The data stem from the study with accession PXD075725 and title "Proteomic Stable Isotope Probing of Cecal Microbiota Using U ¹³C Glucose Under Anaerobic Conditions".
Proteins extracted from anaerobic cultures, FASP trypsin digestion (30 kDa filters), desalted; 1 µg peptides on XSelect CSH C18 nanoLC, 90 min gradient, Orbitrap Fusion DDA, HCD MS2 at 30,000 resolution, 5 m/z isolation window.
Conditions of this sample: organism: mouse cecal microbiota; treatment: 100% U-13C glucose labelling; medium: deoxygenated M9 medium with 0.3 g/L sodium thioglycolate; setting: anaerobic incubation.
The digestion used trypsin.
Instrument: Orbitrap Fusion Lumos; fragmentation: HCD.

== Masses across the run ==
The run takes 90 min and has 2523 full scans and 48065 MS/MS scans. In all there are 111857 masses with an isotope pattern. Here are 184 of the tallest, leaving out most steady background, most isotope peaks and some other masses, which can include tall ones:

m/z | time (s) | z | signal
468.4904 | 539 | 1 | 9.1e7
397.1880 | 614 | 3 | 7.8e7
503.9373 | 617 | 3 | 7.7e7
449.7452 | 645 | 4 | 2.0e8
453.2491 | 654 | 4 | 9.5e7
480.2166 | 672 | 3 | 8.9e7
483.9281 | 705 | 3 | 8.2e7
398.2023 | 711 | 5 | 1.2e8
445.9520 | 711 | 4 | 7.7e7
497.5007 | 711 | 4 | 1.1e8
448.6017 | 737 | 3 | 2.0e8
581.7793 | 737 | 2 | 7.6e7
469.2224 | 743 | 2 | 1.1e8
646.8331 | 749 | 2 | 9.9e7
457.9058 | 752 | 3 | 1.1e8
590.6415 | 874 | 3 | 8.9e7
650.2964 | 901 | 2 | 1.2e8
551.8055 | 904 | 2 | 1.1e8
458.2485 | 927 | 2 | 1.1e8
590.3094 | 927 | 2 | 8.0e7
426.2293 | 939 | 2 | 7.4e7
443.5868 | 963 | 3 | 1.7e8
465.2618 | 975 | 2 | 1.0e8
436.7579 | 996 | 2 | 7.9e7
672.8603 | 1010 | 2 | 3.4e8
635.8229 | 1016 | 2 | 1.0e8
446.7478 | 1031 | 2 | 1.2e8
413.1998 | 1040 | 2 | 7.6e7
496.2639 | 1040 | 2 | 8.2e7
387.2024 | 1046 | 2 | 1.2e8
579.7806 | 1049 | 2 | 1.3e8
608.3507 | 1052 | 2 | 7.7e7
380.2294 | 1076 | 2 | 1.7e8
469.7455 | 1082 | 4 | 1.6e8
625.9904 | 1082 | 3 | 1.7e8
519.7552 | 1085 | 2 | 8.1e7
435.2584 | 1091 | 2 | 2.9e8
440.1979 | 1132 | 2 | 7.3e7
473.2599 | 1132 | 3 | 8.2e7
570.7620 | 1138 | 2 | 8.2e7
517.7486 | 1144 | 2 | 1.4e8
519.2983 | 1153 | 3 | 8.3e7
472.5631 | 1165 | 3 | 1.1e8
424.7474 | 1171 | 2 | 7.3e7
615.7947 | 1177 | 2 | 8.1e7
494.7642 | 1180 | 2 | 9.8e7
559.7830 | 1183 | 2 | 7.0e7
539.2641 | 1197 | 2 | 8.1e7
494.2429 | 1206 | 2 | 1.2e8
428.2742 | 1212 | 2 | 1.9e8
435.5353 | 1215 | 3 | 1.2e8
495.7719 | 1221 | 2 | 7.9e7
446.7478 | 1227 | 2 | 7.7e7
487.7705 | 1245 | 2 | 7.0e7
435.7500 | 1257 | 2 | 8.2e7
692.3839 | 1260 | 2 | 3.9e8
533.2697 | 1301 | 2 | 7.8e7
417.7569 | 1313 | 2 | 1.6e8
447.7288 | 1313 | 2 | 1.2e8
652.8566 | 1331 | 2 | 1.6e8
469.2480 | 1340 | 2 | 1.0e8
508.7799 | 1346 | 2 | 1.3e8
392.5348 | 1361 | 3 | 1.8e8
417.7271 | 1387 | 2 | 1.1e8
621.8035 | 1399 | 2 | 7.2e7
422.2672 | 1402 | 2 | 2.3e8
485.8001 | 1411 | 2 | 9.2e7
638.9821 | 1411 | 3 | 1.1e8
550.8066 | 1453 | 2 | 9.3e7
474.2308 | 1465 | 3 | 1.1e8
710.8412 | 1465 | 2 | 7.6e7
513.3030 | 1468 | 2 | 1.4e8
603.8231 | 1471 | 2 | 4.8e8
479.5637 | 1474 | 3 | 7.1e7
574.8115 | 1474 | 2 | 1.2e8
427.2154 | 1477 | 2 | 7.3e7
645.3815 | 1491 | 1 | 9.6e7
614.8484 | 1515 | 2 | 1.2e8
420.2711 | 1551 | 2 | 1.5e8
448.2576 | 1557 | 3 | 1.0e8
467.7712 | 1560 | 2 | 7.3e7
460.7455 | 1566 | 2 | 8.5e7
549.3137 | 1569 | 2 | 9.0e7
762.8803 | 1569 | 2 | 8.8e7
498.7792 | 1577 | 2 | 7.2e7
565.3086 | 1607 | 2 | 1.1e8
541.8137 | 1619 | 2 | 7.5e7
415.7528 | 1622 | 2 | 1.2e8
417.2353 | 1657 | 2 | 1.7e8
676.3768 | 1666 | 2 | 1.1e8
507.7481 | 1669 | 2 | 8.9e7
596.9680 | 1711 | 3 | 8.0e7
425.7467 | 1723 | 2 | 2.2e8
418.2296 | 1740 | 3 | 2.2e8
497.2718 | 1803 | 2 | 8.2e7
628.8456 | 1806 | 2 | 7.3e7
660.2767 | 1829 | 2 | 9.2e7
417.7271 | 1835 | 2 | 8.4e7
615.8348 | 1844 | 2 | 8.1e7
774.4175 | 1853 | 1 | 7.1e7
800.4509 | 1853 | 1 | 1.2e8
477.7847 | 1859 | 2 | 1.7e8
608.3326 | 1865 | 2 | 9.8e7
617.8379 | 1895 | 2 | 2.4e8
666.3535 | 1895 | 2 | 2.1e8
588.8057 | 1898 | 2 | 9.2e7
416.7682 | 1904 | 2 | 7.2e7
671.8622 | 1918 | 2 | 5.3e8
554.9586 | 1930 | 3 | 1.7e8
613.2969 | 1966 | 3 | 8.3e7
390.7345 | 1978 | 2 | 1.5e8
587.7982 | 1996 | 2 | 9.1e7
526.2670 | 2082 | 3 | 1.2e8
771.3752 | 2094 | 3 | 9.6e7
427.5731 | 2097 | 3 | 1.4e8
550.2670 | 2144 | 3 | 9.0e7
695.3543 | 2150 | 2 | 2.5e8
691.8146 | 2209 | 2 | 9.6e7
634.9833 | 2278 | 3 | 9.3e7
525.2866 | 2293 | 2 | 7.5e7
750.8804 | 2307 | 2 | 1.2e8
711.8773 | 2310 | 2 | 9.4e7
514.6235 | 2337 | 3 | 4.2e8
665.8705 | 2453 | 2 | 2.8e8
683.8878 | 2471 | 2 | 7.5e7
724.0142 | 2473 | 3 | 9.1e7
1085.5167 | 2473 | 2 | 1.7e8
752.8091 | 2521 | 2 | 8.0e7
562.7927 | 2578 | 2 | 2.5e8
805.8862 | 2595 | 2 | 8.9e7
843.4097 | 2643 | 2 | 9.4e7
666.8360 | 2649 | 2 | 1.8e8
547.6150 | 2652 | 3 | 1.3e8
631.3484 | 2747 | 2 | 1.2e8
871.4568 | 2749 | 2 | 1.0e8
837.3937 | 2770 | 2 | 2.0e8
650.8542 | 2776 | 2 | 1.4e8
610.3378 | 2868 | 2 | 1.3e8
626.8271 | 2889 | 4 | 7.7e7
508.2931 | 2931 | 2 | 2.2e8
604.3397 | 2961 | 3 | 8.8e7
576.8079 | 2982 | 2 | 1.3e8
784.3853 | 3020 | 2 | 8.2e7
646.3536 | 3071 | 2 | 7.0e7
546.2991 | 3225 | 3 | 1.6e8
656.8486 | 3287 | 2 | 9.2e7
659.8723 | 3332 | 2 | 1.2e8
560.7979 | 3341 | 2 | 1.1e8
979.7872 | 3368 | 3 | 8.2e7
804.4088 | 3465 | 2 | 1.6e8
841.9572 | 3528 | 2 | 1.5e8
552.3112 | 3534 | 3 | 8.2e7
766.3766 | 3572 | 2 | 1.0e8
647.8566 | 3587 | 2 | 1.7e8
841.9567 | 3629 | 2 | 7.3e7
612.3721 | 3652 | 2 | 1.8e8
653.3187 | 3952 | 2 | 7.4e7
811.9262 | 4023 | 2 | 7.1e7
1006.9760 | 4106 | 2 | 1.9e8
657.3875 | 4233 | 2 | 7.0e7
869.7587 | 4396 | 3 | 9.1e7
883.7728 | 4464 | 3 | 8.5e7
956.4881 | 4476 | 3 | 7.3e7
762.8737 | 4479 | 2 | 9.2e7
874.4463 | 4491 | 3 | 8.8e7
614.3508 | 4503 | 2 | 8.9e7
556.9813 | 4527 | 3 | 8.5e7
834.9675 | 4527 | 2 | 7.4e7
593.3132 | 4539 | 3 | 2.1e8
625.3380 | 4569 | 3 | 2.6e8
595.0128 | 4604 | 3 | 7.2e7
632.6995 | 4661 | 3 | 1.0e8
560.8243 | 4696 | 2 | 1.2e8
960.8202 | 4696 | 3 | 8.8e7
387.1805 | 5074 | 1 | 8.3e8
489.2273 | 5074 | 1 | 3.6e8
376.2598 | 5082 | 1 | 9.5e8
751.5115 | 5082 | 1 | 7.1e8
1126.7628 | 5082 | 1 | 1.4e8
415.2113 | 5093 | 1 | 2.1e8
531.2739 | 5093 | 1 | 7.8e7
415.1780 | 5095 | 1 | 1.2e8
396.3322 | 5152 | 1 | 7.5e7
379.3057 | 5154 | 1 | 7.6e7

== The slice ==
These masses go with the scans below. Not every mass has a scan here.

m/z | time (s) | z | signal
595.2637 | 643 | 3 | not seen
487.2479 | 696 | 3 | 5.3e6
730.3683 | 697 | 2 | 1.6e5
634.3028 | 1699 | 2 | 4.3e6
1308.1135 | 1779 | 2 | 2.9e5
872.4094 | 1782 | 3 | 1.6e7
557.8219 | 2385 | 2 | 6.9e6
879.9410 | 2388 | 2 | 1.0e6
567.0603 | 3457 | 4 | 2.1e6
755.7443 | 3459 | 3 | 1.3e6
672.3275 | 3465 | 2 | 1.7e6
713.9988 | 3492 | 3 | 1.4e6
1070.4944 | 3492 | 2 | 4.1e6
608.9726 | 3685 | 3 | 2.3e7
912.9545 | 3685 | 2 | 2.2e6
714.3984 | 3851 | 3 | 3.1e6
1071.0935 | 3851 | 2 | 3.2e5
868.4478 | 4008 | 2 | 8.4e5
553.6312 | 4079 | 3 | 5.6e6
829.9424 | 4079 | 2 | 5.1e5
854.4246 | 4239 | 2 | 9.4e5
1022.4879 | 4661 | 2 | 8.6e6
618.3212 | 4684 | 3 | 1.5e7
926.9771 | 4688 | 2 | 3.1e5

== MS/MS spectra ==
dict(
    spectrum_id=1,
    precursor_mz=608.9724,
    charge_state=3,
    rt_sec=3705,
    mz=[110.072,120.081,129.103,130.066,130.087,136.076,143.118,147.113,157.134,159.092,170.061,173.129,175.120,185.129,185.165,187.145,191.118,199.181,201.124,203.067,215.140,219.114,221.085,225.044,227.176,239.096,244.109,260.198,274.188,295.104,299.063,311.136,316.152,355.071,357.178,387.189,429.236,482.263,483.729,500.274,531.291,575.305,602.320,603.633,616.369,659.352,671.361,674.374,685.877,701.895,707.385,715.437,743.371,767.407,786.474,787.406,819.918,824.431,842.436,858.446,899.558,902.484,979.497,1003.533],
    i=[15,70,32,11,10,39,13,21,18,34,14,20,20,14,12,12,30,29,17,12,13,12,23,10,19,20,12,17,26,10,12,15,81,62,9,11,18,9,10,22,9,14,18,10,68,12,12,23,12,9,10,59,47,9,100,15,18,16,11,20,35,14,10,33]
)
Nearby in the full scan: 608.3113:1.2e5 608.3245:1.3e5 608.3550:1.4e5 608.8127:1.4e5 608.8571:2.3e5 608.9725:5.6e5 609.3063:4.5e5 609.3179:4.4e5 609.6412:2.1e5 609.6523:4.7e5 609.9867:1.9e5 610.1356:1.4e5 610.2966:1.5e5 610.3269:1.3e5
Proposed sequence: WGFENVIHVPEQDVR
ID confidence: secure, 99%
Fragment ions:
| m/z | ion |
|---|---|
| 175.120 | y1 |
| 274.188 | y2 |
| 743.371 | y6 |
| 842.436 | y7 |
| 979.497 | y8 |
| 819.918 | y14^2+ |
| 244.109 | b2 |
| 824.431 | y7-18 |
| 483.729 | b8-17^2+ |
| 110.072 | imm. H |
| 120.081 | imm. F |
| 159.092 | imm. W |

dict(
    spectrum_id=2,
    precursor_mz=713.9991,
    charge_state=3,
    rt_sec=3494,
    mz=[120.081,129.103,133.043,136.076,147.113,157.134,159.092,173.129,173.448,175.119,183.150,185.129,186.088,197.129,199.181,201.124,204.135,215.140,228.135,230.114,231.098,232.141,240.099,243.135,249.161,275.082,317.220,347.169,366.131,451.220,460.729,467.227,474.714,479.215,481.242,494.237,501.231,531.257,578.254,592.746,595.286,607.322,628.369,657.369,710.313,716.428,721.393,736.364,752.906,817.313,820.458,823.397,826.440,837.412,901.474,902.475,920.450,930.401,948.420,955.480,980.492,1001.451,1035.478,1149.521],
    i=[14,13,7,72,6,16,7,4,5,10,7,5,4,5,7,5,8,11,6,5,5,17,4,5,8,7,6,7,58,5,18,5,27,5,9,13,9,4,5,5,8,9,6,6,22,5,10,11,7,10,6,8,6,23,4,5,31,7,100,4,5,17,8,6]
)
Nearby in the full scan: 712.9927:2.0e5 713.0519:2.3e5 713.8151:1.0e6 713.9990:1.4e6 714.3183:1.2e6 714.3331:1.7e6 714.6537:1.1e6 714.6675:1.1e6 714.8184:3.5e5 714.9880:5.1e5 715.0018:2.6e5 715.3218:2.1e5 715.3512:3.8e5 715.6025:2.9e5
Proposed sequence: ELANAYSELNDPIDQYER
ID confidence: secure, 99%
Fragment ions:
| m/z | ion |
|---|---|
| 175.119 | y1 |
| 467.227 | y3 |
| 595.286 | y4 |
| 710.313 | y5 |
| 823.397 | y6 |
| 920.450 | y7 |
| 460.729 | y7^2+ |
| 1035.478 | y8 |
| 1149.521 | y9 |
| 243.135 | b2 |
| 578.254 | y4-17 |
| 481.242 | b5-18 |
| 215.140 | a2 |
| 136.076 | imm. Y |

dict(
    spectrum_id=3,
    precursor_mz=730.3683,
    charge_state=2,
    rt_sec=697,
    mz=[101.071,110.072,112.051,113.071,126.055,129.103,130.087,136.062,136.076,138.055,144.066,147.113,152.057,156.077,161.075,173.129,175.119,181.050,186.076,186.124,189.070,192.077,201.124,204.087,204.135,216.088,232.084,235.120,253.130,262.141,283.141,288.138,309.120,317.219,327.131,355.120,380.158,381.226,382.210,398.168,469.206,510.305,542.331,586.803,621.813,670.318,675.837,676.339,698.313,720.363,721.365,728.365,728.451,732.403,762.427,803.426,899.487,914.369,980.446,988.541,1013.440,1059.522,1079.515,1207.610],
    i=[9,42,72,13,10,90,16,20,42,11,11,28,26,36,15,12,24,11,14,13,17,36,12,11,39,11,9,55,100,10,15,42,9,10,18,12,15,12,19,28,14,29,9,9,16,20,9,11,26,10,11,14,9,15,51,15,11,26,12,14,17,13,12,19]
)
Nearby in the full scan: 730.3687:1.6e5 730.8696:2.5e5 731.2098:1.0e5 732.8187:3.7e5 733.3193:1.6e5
Proposed sequence: GMVIC(cam)HPGQVKPH
ID confidence: secure, 99%
Fragment ions:
| m/z | ion |
|---|---|
| 156.077 | y1 |
| 253.130 | y2 |
| 381.226 | y3 |
| 762.427 | y7 |
| 899.487 | y8 |
| 1059.522 | y9 |
| 586.803 | y10^2+ |
| 189.070 | b2 |
| 288.138 | b3 |
| 698.313 | b6 |
| 980.446 | b9 |
| 1079.515 | b10 |
| 1207.610 | b11 |
| 235.120 | y2-18 |
| 161.075 | a2 |
| 670.318 | a6 |
| 721.365 | parent-18^2+ |
| 283.141 | internal PGQ |
| 382.210 | internal PGQV |
| 510.305 | internal PGQVK |
| 101.071 | imm. Q |
| 110.072 | imm. H |

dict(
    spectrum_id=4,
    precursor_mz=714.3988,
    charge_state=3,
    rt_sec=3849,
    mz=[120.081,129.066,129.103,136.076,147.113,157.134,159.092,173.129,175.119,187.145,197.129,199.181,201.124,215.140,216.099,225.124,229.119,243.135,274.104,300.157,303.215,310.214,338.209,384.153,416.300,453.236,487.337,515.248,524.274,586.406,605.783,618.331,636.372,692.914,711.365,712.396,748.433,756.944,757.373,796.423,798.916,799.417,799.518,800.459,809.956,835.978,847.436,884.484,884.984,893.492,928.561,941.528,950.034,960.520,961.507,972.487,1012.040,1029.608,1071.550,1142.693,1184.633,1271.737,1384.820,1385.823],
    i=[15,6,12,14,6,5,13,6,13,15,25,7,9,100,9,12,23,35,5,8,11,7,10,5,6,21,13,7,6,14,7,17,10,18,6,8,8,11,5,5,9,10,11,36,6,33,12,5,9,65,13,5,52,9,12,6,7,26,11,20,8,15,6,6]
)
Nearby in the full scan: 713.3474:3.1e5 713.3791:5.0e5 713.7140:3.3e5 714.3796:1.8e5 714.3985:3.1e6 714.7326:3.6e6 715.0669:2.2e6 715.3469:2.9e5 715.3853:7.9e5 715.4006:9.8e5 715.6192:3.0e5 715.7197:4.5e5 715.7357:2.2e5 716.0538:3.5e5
Proposed sequence: EIIDASQLELTENVVAIKR
ID confidence: secure, 99%
Fragment ions:
| m/z | ion |
|---|---|
| 175.119 | y1 |
| 303.215 | y2 |
| 416.300 | y3 |
| 487.337 | y4 |
| 586.406 | y5 |
| 799.518 | y7 |
| 928.561 | y8 |
| 1029.608 | y9 |
| 1142.693 | y10 |
| 1271.737 | y11 |
| 636.372 | y11^2+ |
| 1384.820 | y12 |
| 692.914 | y12^2+ |
| 756.944 | y13^2+ |
| 800.459 | y14^2+ |
| 835.978 | y15^2+ |
| 893.492 | y16^2+ |
| 950.034 | y17^2+ |
| 243.135 | b2 |
| 757.373 | b7 |
| 748.433 | y13-17^2+ |
| 884.484 | y16-18^2+ |
| 884.984 | y16-17^2+ |
| 941.528 | y17-17^2+ |
| 225.124 | b2-18 |
| 338.209 | b3-18 |
| 453.236 | b4-18 |
| 524.274 | b5-18 |
| 215.140 | a2 |
| 201.124 | internal ID-28 |
| 216.099 | internal SQ |
| 229.119 | internal ID |
| 274.104 | internal DAS |
| 300.157 | internal IDA |
| 1385.823 | y12 isotope |
Further peaks fit a co-eluting peptide: IKGGWTDVDVIITQPSVMGK, 3+, precursor 715.39. Ions: y1 147.113, y6 618.331, y8 847.436, y9 960.520, b9 972.487, b10 1071.550, b11 1184.633

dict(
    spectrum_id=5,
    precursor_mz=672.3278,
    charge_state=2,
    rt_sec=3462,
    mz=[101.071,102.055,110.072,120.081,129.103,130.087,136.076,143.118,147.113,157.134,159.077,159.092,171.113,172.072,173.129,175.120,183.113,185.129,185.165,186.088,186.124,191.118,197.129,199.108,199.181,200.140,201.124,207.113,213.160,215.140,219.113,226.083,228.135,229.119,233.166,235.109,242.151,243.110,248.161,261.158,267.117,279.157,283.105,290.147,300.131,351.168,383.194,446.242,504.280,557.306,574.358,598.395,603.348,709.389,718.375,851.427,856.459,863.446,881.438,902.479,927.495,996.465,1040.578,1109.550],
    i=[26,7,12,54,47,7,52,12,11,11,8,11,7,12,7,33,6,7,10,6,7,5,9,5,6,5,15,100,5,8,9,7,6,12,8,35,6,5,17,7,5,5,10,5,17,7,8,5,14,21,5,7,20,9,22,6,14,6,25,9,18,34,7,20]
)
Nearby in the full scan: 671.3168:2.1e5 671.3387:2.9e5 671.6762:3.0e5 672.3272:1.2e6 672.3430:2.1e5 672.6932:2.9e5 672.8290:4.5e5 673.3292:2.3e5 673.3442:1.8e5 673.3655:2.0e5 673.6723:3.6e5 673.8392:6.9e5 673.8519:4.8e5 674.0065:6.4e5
Proposed sequence: SFLDYDVTIDR
ID confidence: secure, 99%
Fragment ions:
| m/z | ion |
|---|---|
| 175.120 | y1 |
| 290.147 | y2 |
| 504.280 | y4 |
| 603.348 | y5 |
| 718.375 | y6 |
| 881.438 | y7 |
| 996.465 | y8 |
| 1109.550 | y9 |
| 235.109 | b2 |
| 207.113 | a2 |
| 173.129 | internal VT-28 |
| 183.113 | internal VT-18 |
| 197.129 | internal TI-18 |
| 201.124 | internal VT |
| 215.140 | internal TI |
| 229.119 | internal LD |
| 233.166 | internal FL-28 |
| 261.158 | internal FL |
| 120.081 | imm. F |
| 136.076 | imm. Y |

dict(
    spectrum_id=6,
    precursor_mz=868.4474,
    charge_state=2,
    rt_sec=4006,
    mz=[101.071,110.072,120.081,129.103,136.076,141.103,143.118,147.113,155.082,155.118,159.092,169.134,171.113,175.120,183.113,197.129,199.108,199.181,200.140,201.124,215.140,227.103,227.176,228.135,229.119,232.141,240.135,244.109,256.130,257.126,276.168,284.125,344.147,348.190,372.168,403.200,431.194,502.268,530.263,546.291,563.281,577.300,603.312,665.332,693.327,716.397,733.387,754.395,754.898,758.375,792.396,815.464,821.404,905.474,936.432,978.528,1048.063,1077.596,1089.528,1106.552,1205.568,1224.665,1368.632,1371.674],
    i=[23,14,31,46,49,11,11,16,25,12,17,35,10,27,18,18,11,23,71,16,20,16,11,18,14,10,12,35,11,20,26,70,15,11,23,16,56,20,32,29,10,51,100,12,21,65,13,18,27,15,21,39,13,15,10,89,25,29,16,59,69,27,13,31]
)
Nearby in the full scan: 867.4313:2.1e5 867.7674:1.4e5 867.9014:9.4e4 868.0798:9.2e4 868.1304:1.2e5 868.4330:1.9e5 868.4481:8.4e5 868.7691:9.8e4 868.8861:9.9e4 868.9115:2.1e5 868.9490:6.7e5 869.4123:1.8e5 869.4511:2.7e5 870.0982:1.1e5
Proposed sequence: IDPGEFVYVIGPTGSGK
ID confidence: secure, 99%
Fragment ions:
| m/z | ion |
|---|---|
| 147.113 | y1 |
| 348.190 | y4 |
| 546.291 | y6 |
| 603.312 | y7 |
| 716.397 | y8 |
| 815.464 | y9 |
| 978.528 | y10 |
| 1077.596 | y11 |
| 1224.665 | y12 |
| 754.395 | y15^2+ |
| 229.119 | b2 |
| 758.375 | b7 |
| 129.103 | y1-18 |
| 201.124 | a2 |
| 256.130 | internal GPT |
| 284.125 | internal PGE |
| 431.194 | internal PGEF |
| 530.263 | internal PGEFV |
| 693.327 | internal PGEFVY |
| 120.081 | imm. F |
| 136.076 | imm. Y |
| 754.898 | y15^2+ isotope |

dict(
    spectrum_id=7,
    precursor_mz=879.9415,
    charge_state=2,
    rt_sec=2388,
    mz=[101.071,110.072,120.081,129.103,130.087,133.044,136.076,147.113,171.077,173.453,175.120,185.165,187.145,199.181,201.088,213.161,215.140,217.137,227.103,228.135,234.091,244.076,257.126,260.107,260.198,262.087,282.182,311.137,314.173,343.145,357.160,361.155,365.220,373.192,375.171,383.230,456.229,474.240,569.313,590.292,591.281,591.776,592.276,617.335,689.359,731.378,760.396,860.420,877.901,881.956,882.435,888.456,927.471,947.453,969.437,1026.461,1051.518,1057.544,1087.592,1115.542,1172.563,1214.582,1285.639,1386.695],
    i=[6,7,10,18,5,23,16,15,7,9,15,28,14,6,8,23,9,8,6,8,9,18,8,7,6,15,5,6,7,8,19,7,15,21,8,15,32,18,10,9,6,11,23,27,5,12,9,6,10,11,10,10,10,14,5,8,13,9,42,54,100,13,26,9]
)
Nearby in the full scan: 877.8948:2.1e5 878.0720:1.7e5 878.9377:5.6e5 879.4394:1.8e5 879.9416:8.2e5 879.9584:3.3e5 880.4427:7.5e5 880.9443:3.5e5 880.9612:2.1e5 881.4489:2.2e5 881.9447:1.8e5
Proposed sequence: IVC(cam)TIGPASENPEMIK
ID confidence: secure, 99%
Fragment ions:
| m/z | ion |
|---|---|
| 147.113 | y1 |
| 260.198 | y2 |
| 617.335 | y5 |
| 731.378 | y6 |
| 860.420 | y7 |
| 947.453 | y8 |
| 1115.542 | y10 |
| 1172.563 | y11 |
| 1285.639 | y12 |
| 1386.695 | y13 |
| 213.161 | b2 |
| 373.192 | b3 |
| 474.240 | b4 |
| 129.103 | y1-18 |
| 130.087 | y1-17 |
| 456.229 | b4-18 |
| 569.313 | b5-18 |
| 185.165 | a2 |
| 187.145 | internal TI-28 |
| 215.140 | internal TI |
| 227.103 | internal PE |
| 234.091 | internal C(cam)T-28 |
| 244.076 | internal C(cam)T-18 |
| 260.107 | internal VC(cam) |
| 262.087 | internal C(cam)T |
| 343.145 | internal VC(cam)T-18 |
| 357.160 | internal C(cam)TI-18 |
| 361.155 | internal VC(cam)T |
| 375.171 | internal C(cam)TI |
| 133.044 | imm. C(cam) |

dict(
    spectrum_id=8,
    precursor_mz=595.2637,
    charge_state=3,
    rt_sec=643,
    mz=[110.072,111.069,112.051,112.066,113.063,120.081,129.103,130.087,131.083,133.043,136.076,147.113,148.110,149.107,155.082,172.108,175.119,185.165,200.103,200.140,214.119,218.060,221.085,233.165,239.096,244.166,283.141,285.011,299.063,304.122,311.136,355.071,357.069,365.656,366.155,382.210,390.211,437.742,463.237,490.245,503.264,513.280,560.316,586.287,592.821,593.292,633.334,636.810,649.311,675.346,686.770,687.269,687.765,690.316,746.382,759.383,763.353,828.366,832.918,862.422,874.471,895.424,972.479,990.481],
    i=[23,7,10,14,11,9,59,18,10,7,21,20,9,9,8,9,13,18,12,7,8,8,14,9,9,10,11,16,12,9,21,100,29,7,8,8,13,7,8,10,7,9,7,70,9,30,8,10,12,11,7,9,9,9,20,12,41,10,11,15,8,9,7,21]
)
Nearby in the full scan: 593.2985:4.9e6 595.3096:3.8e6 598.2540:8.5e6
Proposed sequence: C(cam)GYENADKNQTVC(cam)PK
ID confidence: favoured, 70%
Could also be: none of these [outside chance, 30%]
Fragment ions:
| m/z | ion |
|---|---|
| 147.113 | y1 |
| 244.166 | y2 |
| 503.264 | y4 |
| 218.060 | b2 |
| 129.103 | y1-18 |
| 130.087 | y1-17 |
| 133.043 | a1 |
| 136.076 | imm. Y |

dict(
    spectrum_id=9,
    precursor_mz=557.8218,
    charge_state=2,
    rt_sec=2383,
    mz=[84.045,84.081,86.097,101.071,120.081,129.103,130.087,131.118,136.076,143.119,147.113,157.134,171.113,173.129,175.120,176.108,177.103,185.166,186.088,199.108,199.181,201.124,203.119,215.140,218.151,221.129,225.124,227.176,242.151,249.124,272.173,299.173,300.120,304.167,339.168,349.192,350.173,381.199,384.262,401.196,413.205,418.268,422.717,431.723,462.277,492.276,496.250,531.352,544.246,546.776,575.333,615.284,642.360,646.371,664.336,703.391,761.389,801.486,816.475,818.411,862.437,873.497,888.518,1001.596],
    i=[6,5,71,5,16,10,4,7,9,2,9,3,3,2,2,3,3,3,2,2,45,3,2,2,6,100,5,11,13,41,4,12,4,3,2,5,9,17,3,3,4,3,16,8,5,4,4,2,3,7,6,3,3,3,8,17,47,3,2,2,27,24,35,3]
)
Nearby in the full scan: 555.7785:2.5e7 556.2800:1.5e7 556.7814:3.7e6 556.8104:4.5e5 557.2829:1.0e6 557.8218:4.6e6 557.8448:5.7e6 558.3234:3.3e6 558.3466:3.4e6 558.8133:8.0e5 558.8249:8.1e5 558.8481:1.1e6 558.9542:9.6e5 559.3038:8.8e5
Proposed sequence: IQGIGAGFVPR
ID confidence: secure, 99%
Fragment ions:
| m/z | ion |
|---|---|
| 175.120 | y1 |
| 272.173 | y2 |
| 575.333 | y5 |
| 646.371 | y6 |
| 703.391 | y7 |
| 816.475 | y8 |
| 873.497 | y9 |
| 242.151 | b2 |
| 299.173 | b3 |
| 225.124 | b2-17 |
| 186.088 | internal GAG |
| 304.167 | internal GFV |
| 84.045 | imm. Q-17 |
| 86.097 | imm. L/I |
| 101.071 | imm. Q |
| 120.081 | imm. F |
Further peaks fit a co-eluting peptide: IISGNVLTGIK, 2+, precursor 557.84. Ions: y1 147.113, b2 227.176, y4 418.268, y5 531.352, y8 801.486, y9 888.518, y10 1001.596

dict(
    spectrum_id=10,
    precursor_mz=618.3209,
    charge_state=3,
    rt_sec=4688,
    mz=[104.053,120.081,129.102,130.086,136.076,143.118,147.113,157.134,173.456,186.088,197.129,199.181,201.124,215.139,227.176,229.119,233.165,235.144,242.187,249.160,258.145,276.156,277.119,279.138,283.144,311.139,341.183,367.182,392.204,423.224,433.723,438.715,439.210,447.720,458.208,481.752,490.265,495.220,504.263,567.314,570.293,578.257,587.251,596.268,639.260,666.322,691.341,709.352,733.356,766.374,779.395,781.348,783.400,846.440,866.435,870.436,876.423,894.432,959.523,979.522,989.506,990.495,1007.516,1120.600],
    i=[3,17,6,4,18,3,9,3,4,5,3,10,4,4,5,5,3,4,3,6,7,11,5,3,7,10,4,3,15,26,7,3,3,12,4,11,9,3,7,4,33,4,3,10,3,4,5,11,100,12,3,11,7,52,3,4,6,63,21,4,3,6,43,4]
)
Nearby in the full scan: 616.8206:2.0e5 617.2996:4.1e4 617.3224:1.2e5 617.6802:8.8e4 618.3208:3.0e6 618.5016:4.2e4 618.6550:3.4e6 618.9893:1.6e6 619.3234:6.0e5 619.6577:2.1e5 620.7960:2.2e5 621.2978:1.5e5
Proposed sequence: LDEHTLGQLIYFFEK
ID confidence: secure, 99%
Fragment ions:
| m/z | ion |
|---|---|
| 147.113 | y1 |
| 276.156 | y2 |
| 423.224 | y3 |
| 570.293 | y4 |
| 733.356 | y5 |
| 367.182 | y5^2+ |
| 846.440 | y6 |
| 959.523 | y7 |
| 870.436 | y14^2+ |
| 229.119 | b2 |
| 495.220 | b4 |
| 596.268 | b5 |
| 709.352 | b6 |
| 766.374 | b7 |
| 894.432 | b8 |
| 447.720 | b8^2+ |
| 1007.516 | b9 |
| 504.263 | b9^2+ |
| 1120.600 | b10 |
| 129.102 | y1-18 |
| 130.086 | y1-17 |
| 258.145 | y2-18 |
| 578.257 | b5-18 |
| 691.341 | b6-18 |
| 876.423 | b8-18 |
| 438.715 | b8-18^2+ |
| 439.210 | b8-17^2+ |
| 989.506 | b9-18 |
| 990.495 | b9-17 |
| 201.124 | a2 |
| 866.435 | a8 |
| 979.522 | a9 |
| 186.088 | internal GQ |
| 197.129 | internal TL-18 |
| 199.181 | internal LI-28 |
| 215.139 | internal TL |
| 227.176 | internal LI |
| 277.119 | internal FE |
| 283.144 | internal YF-28 |
| 311.139 | internal YF |
| 458.208 | internal YFF |
| 587.251 | internal YFFE |
| 120.081 | imm. F |
| 136.076 | imm. Y |

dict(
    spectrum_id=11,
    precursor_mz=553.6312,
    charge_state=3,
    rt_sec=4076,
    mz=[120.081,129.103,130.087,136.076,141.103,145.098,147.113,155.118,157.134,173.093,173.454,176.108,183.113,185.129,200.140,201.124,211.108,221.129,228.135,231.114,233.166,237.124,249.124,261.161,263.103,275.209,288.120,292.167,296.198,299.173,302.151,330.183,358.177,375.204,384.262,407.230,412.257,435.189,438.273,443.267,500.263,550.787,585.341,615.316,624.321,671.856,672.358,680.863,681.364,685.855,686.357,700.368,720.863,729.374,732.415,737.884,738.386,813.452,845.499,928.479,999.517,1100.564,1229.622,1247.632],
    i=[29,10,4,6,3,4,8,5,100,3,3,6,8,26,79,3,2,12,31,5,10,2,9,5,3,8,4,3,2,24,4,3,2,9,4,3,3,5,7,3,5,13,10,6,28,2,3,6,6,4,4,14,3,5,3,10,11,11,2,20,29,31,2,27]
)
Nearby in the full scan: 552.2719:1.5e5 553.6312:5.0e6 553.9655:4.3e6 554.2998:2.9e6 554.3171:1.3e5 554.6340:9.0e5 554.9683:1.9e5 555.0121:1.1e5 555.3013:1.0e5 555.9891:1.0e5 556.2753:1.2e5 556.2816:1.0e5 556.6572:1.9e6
Proposed sequence: ALNIFTADIDFYKK
ID confidence: secure, 99%
Fragment ions:
| m/z | ion |
|---|---|
| 147.113 | y1 |
| 275.209 | y2 |
| 438.273 | y3 |
| 585.341 | y4 |
| 700.368 | y5 |
| 813.452 | y6 |
| 407.230 | y6^2+ |
| 928.479 | y7 |
| 999.517 | y8 |
| 500.263 | y8^2+ |
| 1100.564 | y9 |
| 550.787 | y9^2+ |
| 1247.632 | y10 |
| 624.321 | y10^2+ |
| 680.863 | y11^2+ |
| 737.884 | y12^2+ |
| 185.129 | b2 |
| 299.173 | b3 |
| 412.257 | b4 |
| 129.103 | y1-18 |
| 130.087 | y1-17 |
| 1229.622 | y10-18 |
| 615.316 | y10-18^2+ |
| 671.856 | y11-18^2+ |
| 729.374 | y12-17^2+ |
| 157.134 | a2 |
| 384.262 | a4 |
| 145.098 | internal TA-28 |
| 173.093 | internal TA |
| 200.140 | internal LN-28 |
| 221.129 | internal FT-28 |
| 228.135 | internal LN |
| 231.114 | internal FT-18 |
| 233.166 | internal IF-28 |
| 249.124 | internal FT |
| 261.161 | internal IF |
| 263.103 | internal DF |
| 288.120 | internal TAD |
| 292.167 | internal YK |
| 375.204 | internal NIF |
| 435.189 | internal FTAD |
| 120.081 | imm. F |
| 136.076 | imm. Y |
| 672.358 | y11-18^2+ isotope |
| 681.364 | y11^2+ isotope |
| 738.386 | y12^2+ isotope |

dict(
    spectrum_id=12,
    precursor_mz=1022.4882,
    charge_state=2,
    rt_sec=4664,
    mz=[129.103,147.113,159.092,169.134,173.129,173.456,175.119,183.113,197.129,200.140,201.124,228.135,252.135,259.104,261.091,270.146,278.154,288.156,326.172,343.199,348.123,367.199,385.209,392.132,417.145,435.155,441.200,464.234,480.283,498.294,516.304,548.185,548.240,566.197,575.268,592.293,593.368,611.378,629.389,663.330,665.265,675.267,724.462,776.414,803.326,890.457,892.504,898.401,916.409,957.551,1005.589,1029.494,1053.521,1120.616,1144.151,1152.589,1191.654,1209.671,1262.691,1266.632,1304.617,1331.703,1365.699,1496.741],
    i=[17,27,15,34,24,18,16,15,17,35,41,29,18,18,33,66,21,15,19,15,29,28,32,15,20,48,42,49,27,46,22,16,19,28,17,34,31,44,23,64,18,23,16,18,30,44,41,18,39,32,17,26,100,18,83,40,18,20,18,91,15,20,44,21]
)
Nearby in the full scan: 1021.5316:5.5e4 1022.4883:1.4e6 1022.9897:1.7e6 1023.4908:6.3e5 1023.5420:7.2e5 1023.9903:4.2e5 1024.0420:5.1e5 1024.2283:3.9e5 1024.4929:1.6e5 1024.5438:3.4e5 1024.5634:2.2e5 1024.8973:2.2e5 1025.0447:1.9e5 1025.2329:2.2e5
Proposed sequence: ISSMEMVNVYNIAQWMK
ID confidence: secure, 99%
Fragment ions:
| m/z | ion |
|---|---|
| 147.113 | y1 |
| 278.154 | y2 |
| 464.234 | y3 |
| 592.293 | y4 |
| 663.330 | y5 |
| 776.414 | y6 |
| 890.457 | y7 |
| 1053.521 | y8 |
| 1152.589 | y9 |
| 1266.632 | y10 |
| 1365.699 | y11 |
| 1496.741 | y12 |
| 201.124 | b2 |
| 288.156 | b3 |
| 548.240 | b5 |
| 129.103 | y1-18 |
| 575.268 | y4-17 |
| 183.113 | b2-18 |
| 270.146 | b3-18 |
| 173.129 | a2 |
| 348.123 | internal SME |
| 392.132 | internal MEM |
| 435.155 | internal SSME |
| 159.092 | imm. W |

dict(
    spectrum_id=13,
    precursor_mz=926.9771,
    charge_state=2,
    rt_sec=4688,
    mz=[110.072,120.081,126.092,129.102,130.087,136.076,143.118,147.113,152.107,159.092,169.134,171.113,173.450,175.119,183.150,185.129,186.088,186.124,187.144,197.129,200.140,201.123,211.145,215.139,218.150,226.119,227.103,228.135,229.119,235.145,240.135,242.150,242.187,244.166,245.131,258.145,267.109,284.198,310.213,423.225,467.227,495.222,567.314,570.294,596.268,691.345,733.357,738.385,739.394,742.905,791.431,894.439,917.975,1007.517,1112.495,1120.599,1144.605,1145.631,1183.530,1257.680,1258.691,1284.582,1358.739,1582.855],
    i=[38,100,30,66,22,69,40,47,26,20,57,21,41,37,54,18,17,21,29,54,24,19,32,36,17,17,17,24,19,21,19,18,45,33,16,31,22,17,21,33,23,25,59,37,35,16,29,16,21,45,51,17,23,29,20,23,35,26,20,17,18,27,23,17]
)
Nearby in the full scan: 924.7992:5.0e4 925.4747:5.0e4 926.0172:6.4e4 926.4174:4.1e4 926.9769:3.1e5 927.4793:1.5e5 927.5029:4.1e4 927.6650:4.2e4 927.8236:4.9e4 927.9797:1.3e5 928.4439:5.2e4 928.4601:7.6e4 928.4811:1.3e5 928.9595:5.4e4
The same neutral mass as scan 10, in a different charge state and at about the same time. The peaks in common include that scan's b5, b8, b9, b10, y1, y3, y4 and y5.
Proposed sequence: LDEHTLGQLIYFFEK
ID confidence: secure, 99%
Fragment ions:
| m/z | ion |
|---|---|
| 147.113 | y1 |
| 423.225 | y3 |
| 570.294 | y4 |
| 733.357 | y5 |
| 1144.605 | y9 |
| 1257.680 | y10 |
| 1358.739 | y11 |
| 229.119 | b2 |
| 495.222 | b4 |
| 596.268 | b5 |
| 894.439 | b8 |
| 1007.517 | b9 |
| 1120.599 | b10 |
| 129.102 | y1-18 |
| 130.087 | y1-17 |
| 258.145 | y2-18 |
| 739.394 | y12-18^2+ |
| 691.345 | b6-18 |
| 201.123 | a2 |
| 467.227 | a4 |
| 917.975 | parent-18^2+ |
| 110.072 | imm. H |
| 120.081 | imm. F |
| 136.076 | imm. Y |
| 1258.691 | y10 isotope |

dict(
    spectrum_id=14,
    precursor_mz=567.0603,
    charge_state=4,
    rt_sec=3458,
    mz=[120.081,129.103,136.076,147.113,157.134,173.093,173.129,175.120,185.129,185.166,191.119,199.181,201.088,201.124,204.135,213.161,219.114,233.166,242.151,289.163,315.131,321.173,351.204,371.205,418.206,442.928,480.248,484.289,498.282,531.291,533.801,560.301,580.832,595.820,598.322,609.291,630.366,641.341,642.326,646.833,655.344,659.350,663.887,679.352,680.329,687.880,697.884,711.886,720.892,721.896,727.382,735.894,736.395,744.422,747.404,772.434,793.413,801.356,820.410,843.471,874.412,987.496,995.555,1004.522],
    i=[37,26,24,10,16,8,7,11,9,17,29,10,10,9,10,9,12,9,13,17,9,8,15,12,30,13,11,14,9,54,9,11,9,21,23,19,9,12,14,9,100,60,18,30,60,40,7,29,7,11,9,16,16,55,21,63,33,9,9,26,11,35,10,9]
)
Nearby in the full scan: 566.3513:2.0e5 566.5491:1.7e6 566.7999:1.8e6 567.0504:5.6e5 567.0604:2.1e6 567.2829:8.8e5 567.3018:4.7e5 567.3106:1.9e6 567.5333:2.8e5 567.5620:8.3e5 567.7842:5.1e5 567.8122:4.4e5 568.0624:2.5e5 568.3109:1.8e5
Proposed sequence: KPDKDAQLVAENIALQLENR
ID confidence: secure, 99%
Fragment ions:
| m/z | ion |
|---|---|
| 175.120 | y1 |
| 289.163 | y2 |
| 418.206 | y3 |
| 531.291 | y4 |
| 659.350 | y5 |
| 772.434 | y6 |
| 843.471 | y7 |
| 655.344 | b6 |
| 995.555 | b9 |
| 498.282 | b9^2+ |
| 533.801 | b10^2+ |
| 598.322 | b11^2+ |
| 711.886 | b13^2+ |
| 747.404 | b14^2+ |
| 641.341 | y5-18 |
| 642.326 | y5-17 |
| 321.173 | y5-18^2+ |
| 646.833 | b12-17^2+ |
| 315.131 | internal DAQ |
Further peaks fit a co-eluting peptide: AGMTREDLLKGNALIAEEFGK, 4+, precursor 566.55. Ions: y1 147.113, y2 204.135, y3 351.204, y4 480.248, y5 609.291, y6 680.329, y7 793.413, b8 874.412, b9 987.496

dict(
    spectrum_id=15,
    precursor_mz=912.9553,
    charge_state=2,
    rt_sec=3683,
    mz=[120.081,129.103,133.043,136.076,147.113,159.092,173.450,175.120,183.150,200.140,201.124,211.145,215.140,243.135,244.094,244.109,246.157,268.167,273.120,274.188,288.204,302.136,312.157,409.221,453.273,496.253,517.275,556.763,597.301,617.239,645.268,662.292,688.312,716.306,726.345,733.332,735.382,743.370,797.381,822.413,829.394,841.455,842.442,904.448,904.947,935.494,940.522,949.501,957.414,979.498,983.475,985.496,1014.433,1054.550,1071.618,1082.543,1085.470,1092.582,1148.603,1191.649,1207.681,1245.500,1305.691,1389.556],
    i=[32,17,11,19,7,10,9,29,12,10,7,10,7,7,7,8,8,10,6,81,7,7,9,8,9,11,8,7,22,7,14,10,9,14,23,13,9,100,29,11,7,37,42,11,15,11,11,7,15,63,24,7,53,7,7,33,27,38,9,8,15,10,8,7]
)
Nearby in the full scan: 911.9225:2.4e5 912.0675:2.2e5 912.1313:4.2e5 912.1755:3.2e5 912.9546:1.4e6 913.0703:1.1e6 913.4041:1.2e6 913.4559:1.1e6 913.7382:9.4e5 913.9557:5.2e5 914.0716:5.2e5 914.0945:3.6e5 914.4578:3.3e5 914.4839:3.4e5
The same neutral mass as scan 1, at another charge and at about the same time. The peaks in common include that scan's b2, y1, y2, y6, y7 and y8.
Proposed sequence: WGFENVIHVPEQDVR
ID confidence: secure, 99%
Fragment ions:
| m/z | ion |
|---|---|
| 175.120 | y1 |
| 274.188 | y2 |
| 517.275 | y4 |
| 743.370 | y6 |
| 842.442 | y7 |
| 979.498 | y8 |
| 1092.582 | y9 |
| 1191.649 | y10 |
| 1305.691 | y11 |
| 244.109 | b2 |
| 733.332 | b6 |
| 983.475 | b8 |
| 1082.543 | b9 |
| 726.345 | y6-17 |
| 617.239 | b5-17 |
| 716.306 | b6-17 |
| 829.394 | b7-17 |
| 1054.550 | a9 |
| 904.448 | parent-17^2+ |
| 244.094 | internal EN |
| 120.081 | imm. F |
| 159.092 | imm. W |
| 904.947 | parent-17^2+ isotope |
Further peaks fit a co-eluting peptide: GSQFNQPLLEFSGSC(cam)AGC(cam)AETSYAR, 3+, precursor 913.07. Ions: y2 246.157, b3 273.120, y3 409.221, y4 496.253, y5 597.301, b6 662.292, y7 797.381, y8 957.414, y9 1014.433, y10 1085.470, y11 1245.500, y13 1389.556

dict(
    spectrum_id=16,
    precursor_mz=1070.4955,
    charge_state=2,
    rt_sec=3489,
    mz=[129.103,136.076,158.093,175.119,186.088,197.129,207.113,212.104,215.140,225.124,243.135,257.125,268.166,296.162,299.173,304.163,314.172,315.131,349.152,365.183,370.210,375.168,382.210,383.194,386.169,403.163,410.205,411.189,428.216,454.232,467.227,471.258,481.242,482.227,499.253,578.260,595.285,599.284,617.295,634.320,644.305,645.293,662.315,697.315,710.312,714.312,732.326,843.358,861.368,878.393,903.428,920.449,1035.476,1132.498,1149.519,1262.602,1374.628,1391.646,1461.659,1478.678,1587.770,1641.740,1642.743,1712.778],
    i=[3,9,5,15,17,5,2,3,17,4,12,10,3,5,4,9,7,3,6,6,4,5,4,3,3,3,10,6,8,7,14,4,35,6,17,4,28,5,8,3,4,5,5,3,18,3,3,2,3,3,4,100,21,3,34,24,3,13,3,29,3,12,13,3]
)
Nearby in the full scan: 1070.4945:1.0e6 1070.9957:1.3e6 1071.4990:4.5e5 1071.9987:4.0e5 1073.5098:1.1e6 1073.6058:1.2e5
The same neutral mass as scan 2, at another charge and at about the same time. Recurring here: scan 2's b2, y1, y3, y4, y5, y7, y8 and y9.
Proposed sequence: ELANAYSELNDPIDQYER
ID confidence: secure, 99%
Fragment ions:
| m/z | ion |
|---|---|
| 175.119 | y1 |
| 304.163 | y2 |
| 467.227 | y3 |
| 595.285 | y4 |
| 710.312 | y5 |
| 920.449 | y7 |
| 1035.476 | y8 |
| 1149.519 | y9 |
| 1262.602 | y10 |
| 1391.646 | y11 |
| 1478.678 | y12 |
| 1641.740 | y13 |
| 1712.778 | y14 |
| 243.135 | b2 |
| 314.172 | b3 |
| 428.216 | b4 |
| 499.253 | b5 |
| 662.315 | b6 |
| 878.393 | b8 |
| 158.093 | y1-17 |
| 578.260 | y4-17 |
| 903.428 | y7-17 |
| 1132.498 | y9-17 |
| 1374.628 | y11-17 |
| 1461.659 | y12-17 |
| 225.124 | b2-18 |
| 296.162 | b3-18 |
| 410.205 | b4-18 |
| 411.189 | b4-17 |
| 481.242 | b5-18 |
| 482.227 | b5-17 |
| 644.305 | b6-18 |
| 645.293 | b6-17 |
| 732.326 | b7-17 |
| 861.368 | b8-17 |
| 215.140 | a2 |
| 471.258 | a5 |
| 634.320 | a6 |
| 186.088 | internal AN |
| 257.125 | internal ANA |
| 299.173 | internal LAN |
| 349.152 | internal NAY |
| 370.210 | internal LANA |
| 454.232 | internal PIDQ |
| 617.295 | internal PIDQY |
| 136.076 | imm. Y |
| 1642.743 | y13 isotope |

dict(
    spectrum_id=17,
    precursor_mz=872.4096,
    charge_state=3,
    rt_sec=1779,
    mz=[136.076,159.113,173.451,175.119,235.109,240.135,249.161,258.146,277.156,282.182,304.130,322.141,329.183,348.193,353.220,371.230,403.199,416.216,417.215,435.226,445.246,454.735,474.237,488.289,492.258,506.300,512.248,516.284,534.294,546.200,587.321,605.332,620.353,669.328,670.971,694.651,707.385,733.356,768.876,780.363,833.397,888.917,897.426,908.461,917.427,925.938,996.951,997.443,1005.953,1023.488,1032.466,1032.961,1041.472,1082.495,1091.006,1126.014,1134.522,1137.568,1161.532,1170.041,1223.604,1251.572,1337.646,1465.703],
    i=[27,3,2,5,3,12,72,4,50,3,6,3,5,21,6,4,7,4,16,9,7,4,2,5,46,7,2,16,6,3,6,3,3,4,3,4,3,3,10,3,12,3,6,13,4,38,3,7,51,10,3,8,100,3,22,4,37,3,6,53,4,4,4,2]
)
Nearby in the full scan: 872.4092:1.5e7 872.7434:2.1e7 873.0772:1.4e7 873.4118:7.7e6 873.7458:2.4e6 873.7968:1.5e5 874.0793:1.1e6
Proposed sequence: LYASVAC(cam)GQEAQNSIDSNSKPGYR
ID confidence: secure, 99%
Fragment ions:
| m/z | ion |
|---|---|
| 175.119 | y1 |
| 492.258 | y4 |
| 620.353 | y5 |
| 707.385 | y6 |
| 908.461 | y8 |
| 454.735 | y8^2+ |
| 1023.488 | y9 |
| 512.248 | y9^2+ |
| 1223.604 | y11 |
| 1337.646 | y12 |
| 669.328 | y12^2+ |
| 1465.703 | y13 |
| 733.356 | y13^2+ |
| 768.876 | y14^2+ |
| 833.397 | y15^2+ |
| 897.426 | y16^2+ |
| 925.938 | y17^2+ |
| 1005.953 | y18^2+ |
| 1041.472 | y19^2+ |
| 1091.006 | y20^2+ |
| 1134.522 | y21^2+ |
| 1170.041 | y22^2+ |
| 780.363 | y22^3+ |
| 1251.572 | y23^2+ |
| 277.156 | b2 |
| 348.193 | b3 |
| 435.226 | b4 |
| 534.294 | b5 |
| 605.332 | b6 |
| 888.917 | y16-17^2+ |
| 917.427 | y17-17^2+ |
| 996.951 | y18-18^2+ |
| 997.443 | y18-17^2+ |
| 1032.466 | y19-18^2+ |
| 1032.961 | y19-17^2+ |
| 1082.495 | y20-17^2+ |
| 1126.014 | y21-17^2+ |
| 1161.532 | y22-17^2+ |
| 417.215 | b4-18 |
| 516.284 | b5-18 |
| 587.321 | b6-18 |
| 249.161 | a2 |
| 506.300 | a5 |
| 235.109 | internal YA |
| 240.135 | internal ASV-18 |
| 258.146 | internal ASV |
| 304.130 | internal YAS-18 |
| 322.141 | internal YAS |
| 329.183 | internal ASVA |
| 136.076 | imm. Y |

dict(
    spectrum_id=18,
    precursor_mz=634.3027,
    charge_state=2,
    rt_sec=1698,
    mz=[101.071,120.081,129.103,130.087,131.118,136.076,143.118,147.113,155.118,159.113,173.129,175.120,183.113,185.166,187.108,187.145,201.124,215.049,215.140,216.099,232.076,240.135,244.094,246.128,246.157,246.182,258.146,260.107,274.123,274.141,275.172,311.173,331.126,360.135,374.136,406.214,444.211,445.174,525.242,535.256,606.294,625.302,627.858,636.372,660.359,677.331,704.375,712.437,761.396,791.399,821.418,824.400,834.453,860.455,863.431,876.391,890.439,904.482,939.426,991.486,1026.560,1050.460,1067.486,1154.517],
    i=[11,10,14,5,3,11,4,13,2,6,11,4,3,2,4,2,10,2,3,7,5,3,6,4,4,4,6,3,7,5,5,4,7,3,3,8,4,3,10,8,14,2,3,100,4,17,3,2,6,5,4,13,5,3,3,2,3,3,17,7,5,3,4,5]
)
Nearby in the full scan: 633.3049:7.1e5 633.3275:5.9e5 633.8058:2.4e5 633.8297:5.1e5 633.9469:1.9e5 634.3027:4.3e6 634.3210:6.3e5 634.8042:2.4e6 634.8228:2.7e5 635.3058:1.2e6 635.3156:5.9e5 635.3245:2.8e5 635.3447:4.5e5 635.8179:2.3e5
Proposed sequence: LSQDFAAEMQK
ID confidence: secure, 99%
Fragment ions:
| m/z | ion |
|---|---|
| 147.113 | y1 |
| 275.172 | y2 |
| 406.214 | y3 |
| 535.256 | y4 |
| 606.294 | y5 |
| 677.331 | y6 |
| 824.400 | y7 |
| 939.426 | y8 |
| 1067.486 | y9 |
| 1154.517 | y10 |
| 201.124 | b2 |
| 444.211 | b4 |
| 129.103 | y1-18 |
| 130.087 | y1-17 |
| 258.146 | y2-17 |
| 1050.460 | y9-17 |
| 525.242 | y9-18^2+ |
| 183.113 | b2-18 |
| 311.173 | b3-18 |
| 173.129 | a2 |
| 625.302 | parent-18^2+ |
| 331.126 | internal SQD |
| 101.071 | imm. Q |
| 120.081 | imm. F |

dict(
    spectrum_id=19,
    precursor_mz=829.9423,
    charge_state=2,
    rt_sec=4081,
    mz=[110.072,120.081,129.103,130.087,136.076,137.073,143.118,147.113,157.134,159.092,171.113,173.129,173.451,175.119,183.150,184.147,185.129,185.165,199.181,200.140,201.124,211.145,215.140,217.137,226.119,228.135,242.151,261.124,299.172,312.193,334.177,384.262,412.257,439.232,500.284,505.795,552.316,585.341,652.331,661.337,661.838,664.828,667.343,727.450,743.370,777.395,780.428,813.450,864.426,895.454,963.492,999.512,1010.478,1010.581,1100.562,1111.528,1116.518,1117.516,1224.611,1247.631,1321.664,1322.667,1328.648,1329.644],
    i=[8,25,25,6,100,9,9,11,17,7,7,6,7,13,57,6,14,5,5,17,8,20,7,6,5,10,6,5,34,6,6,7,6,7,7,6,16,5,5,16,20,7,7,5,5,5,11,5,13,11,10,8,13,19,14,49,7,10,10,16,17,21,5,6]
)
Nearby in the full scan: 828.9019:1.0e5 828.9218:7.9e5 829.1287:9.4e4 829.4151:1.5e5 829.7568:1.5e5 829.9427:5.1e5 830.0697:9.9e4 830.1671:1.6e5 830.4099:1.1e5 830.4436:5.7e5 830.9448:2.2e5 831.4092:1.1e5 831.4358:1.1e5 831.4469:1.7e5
Same neutral mass as scan 11, in a different charge state and at about the same time. Recurring here: that scan's b3, b4, y1, y4, y6, y8, y9 and y10.
Proposed sequence: ALNIFTADIDFYKK
ID confidence: secure, 99%
Fragment ions:
| m/z | ion |
|---|---|
| 147.113 | y1 |
| 585.341 | y4 |
| 813.450 | y6 |
| 999.512 | y8 |
| 1100.562 | y9 |
| 1247.631 | y10 |
| 185.129 | b2 |
| 299.172 | b3 |
| 412.257 | b4 |
| 129.103 | y1-18 |
| 130.087 | y1-17 |
| 157.134 | a2 |
| 384.262 | a4 |
| 439.232 | internal FYK |
| 120.081 | imm. F |
| 136.076 | imm. Y |

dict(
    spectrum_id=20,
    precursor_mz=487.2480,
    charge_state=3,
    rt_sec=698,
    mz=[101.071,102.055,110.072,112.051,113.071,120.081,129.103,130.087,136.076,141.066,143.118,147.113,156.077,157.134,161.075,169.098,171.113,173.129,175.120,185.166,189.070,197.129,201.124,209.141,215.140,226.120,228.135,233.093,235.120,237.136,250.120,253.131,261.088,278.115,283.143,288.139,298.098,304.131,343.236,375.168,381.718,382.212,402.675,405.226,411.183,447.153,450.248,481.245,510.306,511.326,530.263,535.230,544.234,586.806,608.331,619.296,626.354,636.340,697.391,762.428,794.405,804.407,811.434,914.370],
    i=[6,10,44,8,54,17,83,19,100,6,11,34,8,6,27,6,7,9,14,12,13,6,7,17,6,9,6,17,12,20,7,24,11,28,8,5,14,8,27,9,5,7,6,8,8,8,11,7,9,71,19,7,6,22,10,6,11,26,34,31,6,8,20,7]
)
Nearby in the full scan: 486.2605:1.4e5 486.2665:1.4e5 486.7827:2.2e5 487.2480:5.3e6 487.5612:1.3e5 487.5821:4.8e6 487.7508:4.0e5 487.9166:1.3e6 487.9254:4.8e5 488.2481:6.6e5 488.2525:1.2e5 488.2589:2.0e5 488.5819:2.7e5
Same neutral mass as scan 3, in a different charge state and at about the same time. The peaks in common include that scan's b2, b3, y1, y2, y7 and y10^2+.
Proposed sequence: GMVIC(cam)HPGQVKPH
ID confidence: secure, 99%
Fragment ions:
| m/z | ion |
|---|---|
| 156.077 | y1 |
| 253.131 | y2 |
| 762.428 | y7 |
| 381.718 | y7^2+ |
| 450.248 | y8^2+ |
| 530.263 | y9^2+ |
| 586.806 | y10^2+ |
| 636.340 | y11^2+ |
| 189.070 | b2 |
| 288.139 | b3 |
| 235.120 | y2-18 |
| 161.075 | a2 |
| 481.245 | parent-18^3+ |
| 283.143 | internal PGQ |
| 382.212 | internal PGQV |
| 411.183 | internal IC(cam)H |
| 510.306 | internal PGQVK |
| 101.071 | imm. Q |
| 110.072 | imm. H |

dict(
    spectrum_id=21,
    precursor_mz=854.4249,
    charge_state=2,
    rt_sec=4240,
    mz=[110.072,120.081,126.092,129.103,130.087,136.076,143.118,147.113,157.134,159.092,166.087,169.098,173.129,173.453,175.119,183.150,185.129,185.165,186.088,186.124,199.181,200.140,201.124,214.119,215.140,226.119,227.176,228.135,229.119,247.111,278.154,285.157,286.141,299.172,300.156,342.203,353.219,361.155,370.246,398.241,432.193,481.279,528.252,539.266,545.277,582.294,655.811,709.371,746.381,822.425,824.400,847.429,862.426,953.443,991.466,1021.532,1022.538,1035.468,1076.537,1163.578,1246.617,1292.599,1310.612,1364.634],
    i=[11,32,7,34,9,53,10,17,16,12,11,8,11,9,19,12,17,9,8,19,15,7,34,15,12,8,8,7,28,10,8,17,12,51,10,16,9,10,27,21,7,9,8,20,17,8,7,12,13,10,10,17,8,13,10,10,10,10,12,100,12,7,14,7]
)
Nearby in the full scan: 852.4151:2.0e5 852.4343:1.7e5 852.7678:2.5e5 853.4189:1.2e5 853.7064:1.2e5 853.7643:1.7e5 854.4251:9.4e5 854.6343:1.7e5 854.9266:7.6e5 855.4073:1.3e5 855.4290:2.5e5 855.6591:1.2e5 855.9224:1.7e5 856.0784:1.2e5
Proposed sequence: unassigned

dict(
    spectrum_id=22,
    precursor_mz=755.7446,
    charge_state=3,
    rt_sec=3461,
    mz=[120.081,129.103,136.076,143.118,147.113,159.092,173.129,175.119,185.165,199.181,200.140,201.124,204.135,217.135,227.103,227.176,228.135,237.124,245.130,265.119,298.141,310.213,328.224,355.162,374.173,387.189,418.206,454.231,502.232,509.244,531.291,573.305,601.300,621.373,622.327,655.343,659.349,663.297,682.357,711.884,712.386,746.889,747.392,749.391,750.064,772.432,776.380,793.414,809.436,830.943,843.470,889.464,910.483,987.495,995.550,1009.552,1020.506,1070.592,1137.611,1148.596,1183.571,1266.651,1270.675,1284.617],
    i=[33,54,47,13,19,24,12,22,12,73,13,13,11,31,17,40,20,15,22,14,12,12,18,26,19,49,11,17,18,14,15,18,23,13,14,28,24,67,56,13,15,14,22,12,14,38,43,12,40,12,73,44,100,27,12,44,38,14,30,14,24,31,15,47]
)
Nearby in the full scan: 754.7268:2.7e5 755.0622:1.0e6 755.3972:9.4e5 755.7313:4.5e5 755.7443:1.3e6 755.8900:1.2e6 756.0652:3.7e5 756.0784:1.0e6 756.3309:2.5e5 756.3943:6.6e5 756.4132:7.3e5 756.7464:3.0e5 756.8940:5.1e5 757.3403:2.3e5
The same neutral mass as scan 14, at another charge and at about the same time. Shared peaks include that scan's b9, b13^2+, y1, y3, y4, y5, y6 and y7.
Proposed sequence: KPDKDAQLVAENIALQLENR
ID confidence: probable, 90%
Fragment ions:
| m/z | ion |
|---|---|
| 175.119 | y1 |
| 418.206 | y3 |
| 531.291 | y4 |
| 659.349 | y5 |
| 772.432 | y6 |
| 843.470 | y7 |
| 1070.592 | y9 |
| 1270.675 | y11 |
| 655.343 | b6 |
| 995.550 | b9 |
| 711.884 | b13^2+ |
| 750.064 | parent-17^3+ |
| 712.386 | b13^2+ isotope |

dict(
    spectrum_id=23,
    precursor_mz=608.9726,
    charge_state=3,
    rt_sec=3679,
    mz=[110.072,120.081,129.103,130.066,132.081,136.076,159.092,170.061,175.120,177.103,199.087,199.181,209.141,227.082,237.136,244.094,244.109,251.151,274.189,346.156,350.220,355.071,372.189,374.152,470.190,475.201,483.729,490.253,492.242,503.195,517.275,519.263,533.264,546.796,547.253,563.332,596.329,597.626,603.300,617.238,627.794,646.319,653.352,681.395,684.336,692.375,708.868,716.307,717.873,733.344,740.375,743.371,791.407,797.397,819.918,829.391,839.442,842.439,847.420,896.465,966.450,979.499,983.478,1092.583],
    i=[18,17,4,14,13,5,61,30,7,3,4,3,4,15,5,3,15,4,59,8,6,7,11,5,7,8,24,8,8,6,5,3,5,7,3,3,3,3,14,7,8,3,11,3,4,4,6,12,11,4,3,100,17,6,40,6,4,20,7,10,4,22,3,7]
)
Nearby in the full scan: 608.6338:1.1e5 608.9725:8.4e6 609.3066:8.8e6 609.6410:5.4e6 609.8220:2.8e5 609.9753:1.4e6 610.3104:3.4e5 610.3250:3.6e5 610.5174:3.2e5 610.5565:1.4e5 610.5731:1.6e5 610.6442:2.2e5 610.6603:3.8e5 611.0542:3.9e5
The same neutral mass as scan 15, at another charge and at about the same time. The peaks in common include scan 15's b8, y1, y2, y4, y6, y7, y8 and y9.
Proposed sequence: WGFENVIHVPEQDVR
ID confidence: secure, 99%
Fragment ions:
| m/z | ion |
|---|---|
| 175.120 | y1 |
| 274.189 | y2 |
| 517.275 | y4 |
| 646.319 | y5 |
| 743.371 | y6 |
| 372.189 | y6^2+ |
| 842.439 | y7 |
| 979.499 | y8 |
| 490.253 | y8^2+ |
| 1092.583 | y9 |
| 546.796 | y9^2+ |
| 596.329 | y10^2+ |
| 653.352 | y11^2+ |
| 717.873 | y12^2+ |
| 791.407 | y13^2+ |
| 819.918 | y14^2+ |
| 244.109 | b2 |
| 983.478 | b8 |
| 492.242 | b8^2+ |
| 708.868 | y12-18^2+ |
| 617.238 | b5-17 |
| 716.307 | b6-17 |
| 829.391 | b7-17 |
| 966.450 | b8-17 |
| 483.729 | b8-17^2+ |
| 533.264 | b9-17^2+ |
| 603.300 | parent-17^3+ |
| 209.141 | internal HV-28 |
| 237.136 | internal HV |
| 244.094 | internal EN |
| 251.151 | internal IH |
| 350.220 | internal VIH |
| 470.190 | internal PEQD |
| 110.072 | imm. H |
| 120.081 | imm. F |
| 159.092 | imm. W |

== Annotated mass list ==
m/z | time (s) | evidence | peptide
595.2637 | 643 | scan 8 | C(cam)GYENADKNQTVC(cam)PK (uncertain)
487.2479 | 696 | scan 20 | GMVIC(cam)HPGQVKPH
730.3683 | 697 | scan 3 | GMVIC(cam)HPGQVKPH
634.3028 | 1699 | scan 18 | LSQDFAAEMQK
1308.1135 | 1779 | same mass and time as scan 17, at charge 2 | LYASVAC(cam)GQEAQNSIDSNSKPGYR
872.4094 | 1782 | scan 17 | LYASVAC(cam)GQEAQNSIDSNSKPGYR
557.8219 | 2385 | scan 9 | IQGIGAGFVPR
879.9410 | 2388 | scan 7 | IVC(cam)TIGPASENPEMIK
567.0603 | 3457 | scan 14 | KPDKDAQLVAENIALQLENR
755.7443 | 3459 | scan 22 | KPDKDAQLVAENIALQLENR
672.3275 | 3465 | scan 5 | SFLDYDVTIDR
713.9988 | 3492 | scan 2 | ELANAYSELNDPIDQYER
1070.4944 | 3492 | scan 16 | ELANAYSELNDPIDQYER
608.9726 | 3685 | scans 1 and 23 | WGFENVIHVPEQDVR
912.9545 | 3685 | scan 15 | WGFENVIHVPEQDVR
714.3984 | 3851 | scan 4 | EIIDASQLELTENVVAIKR
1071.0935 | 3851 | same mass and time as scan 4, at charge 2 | EIIDASQLELTENVVAIKR
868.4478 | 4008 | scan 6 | IDPGEFVYVIGPTGSGK
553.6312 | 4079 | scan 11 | ALNIFTADIDFYKK
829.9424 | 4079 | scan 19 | ALNIFTADIDFYKK
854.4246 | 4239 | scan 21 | unknown
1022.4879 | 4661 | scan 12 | ISSMEMVNVYNIAQWMK
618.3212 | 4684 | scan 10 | LDEHTLGQLIYFFEK
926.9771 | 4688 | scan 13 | LDEHTLGQLIYFFEK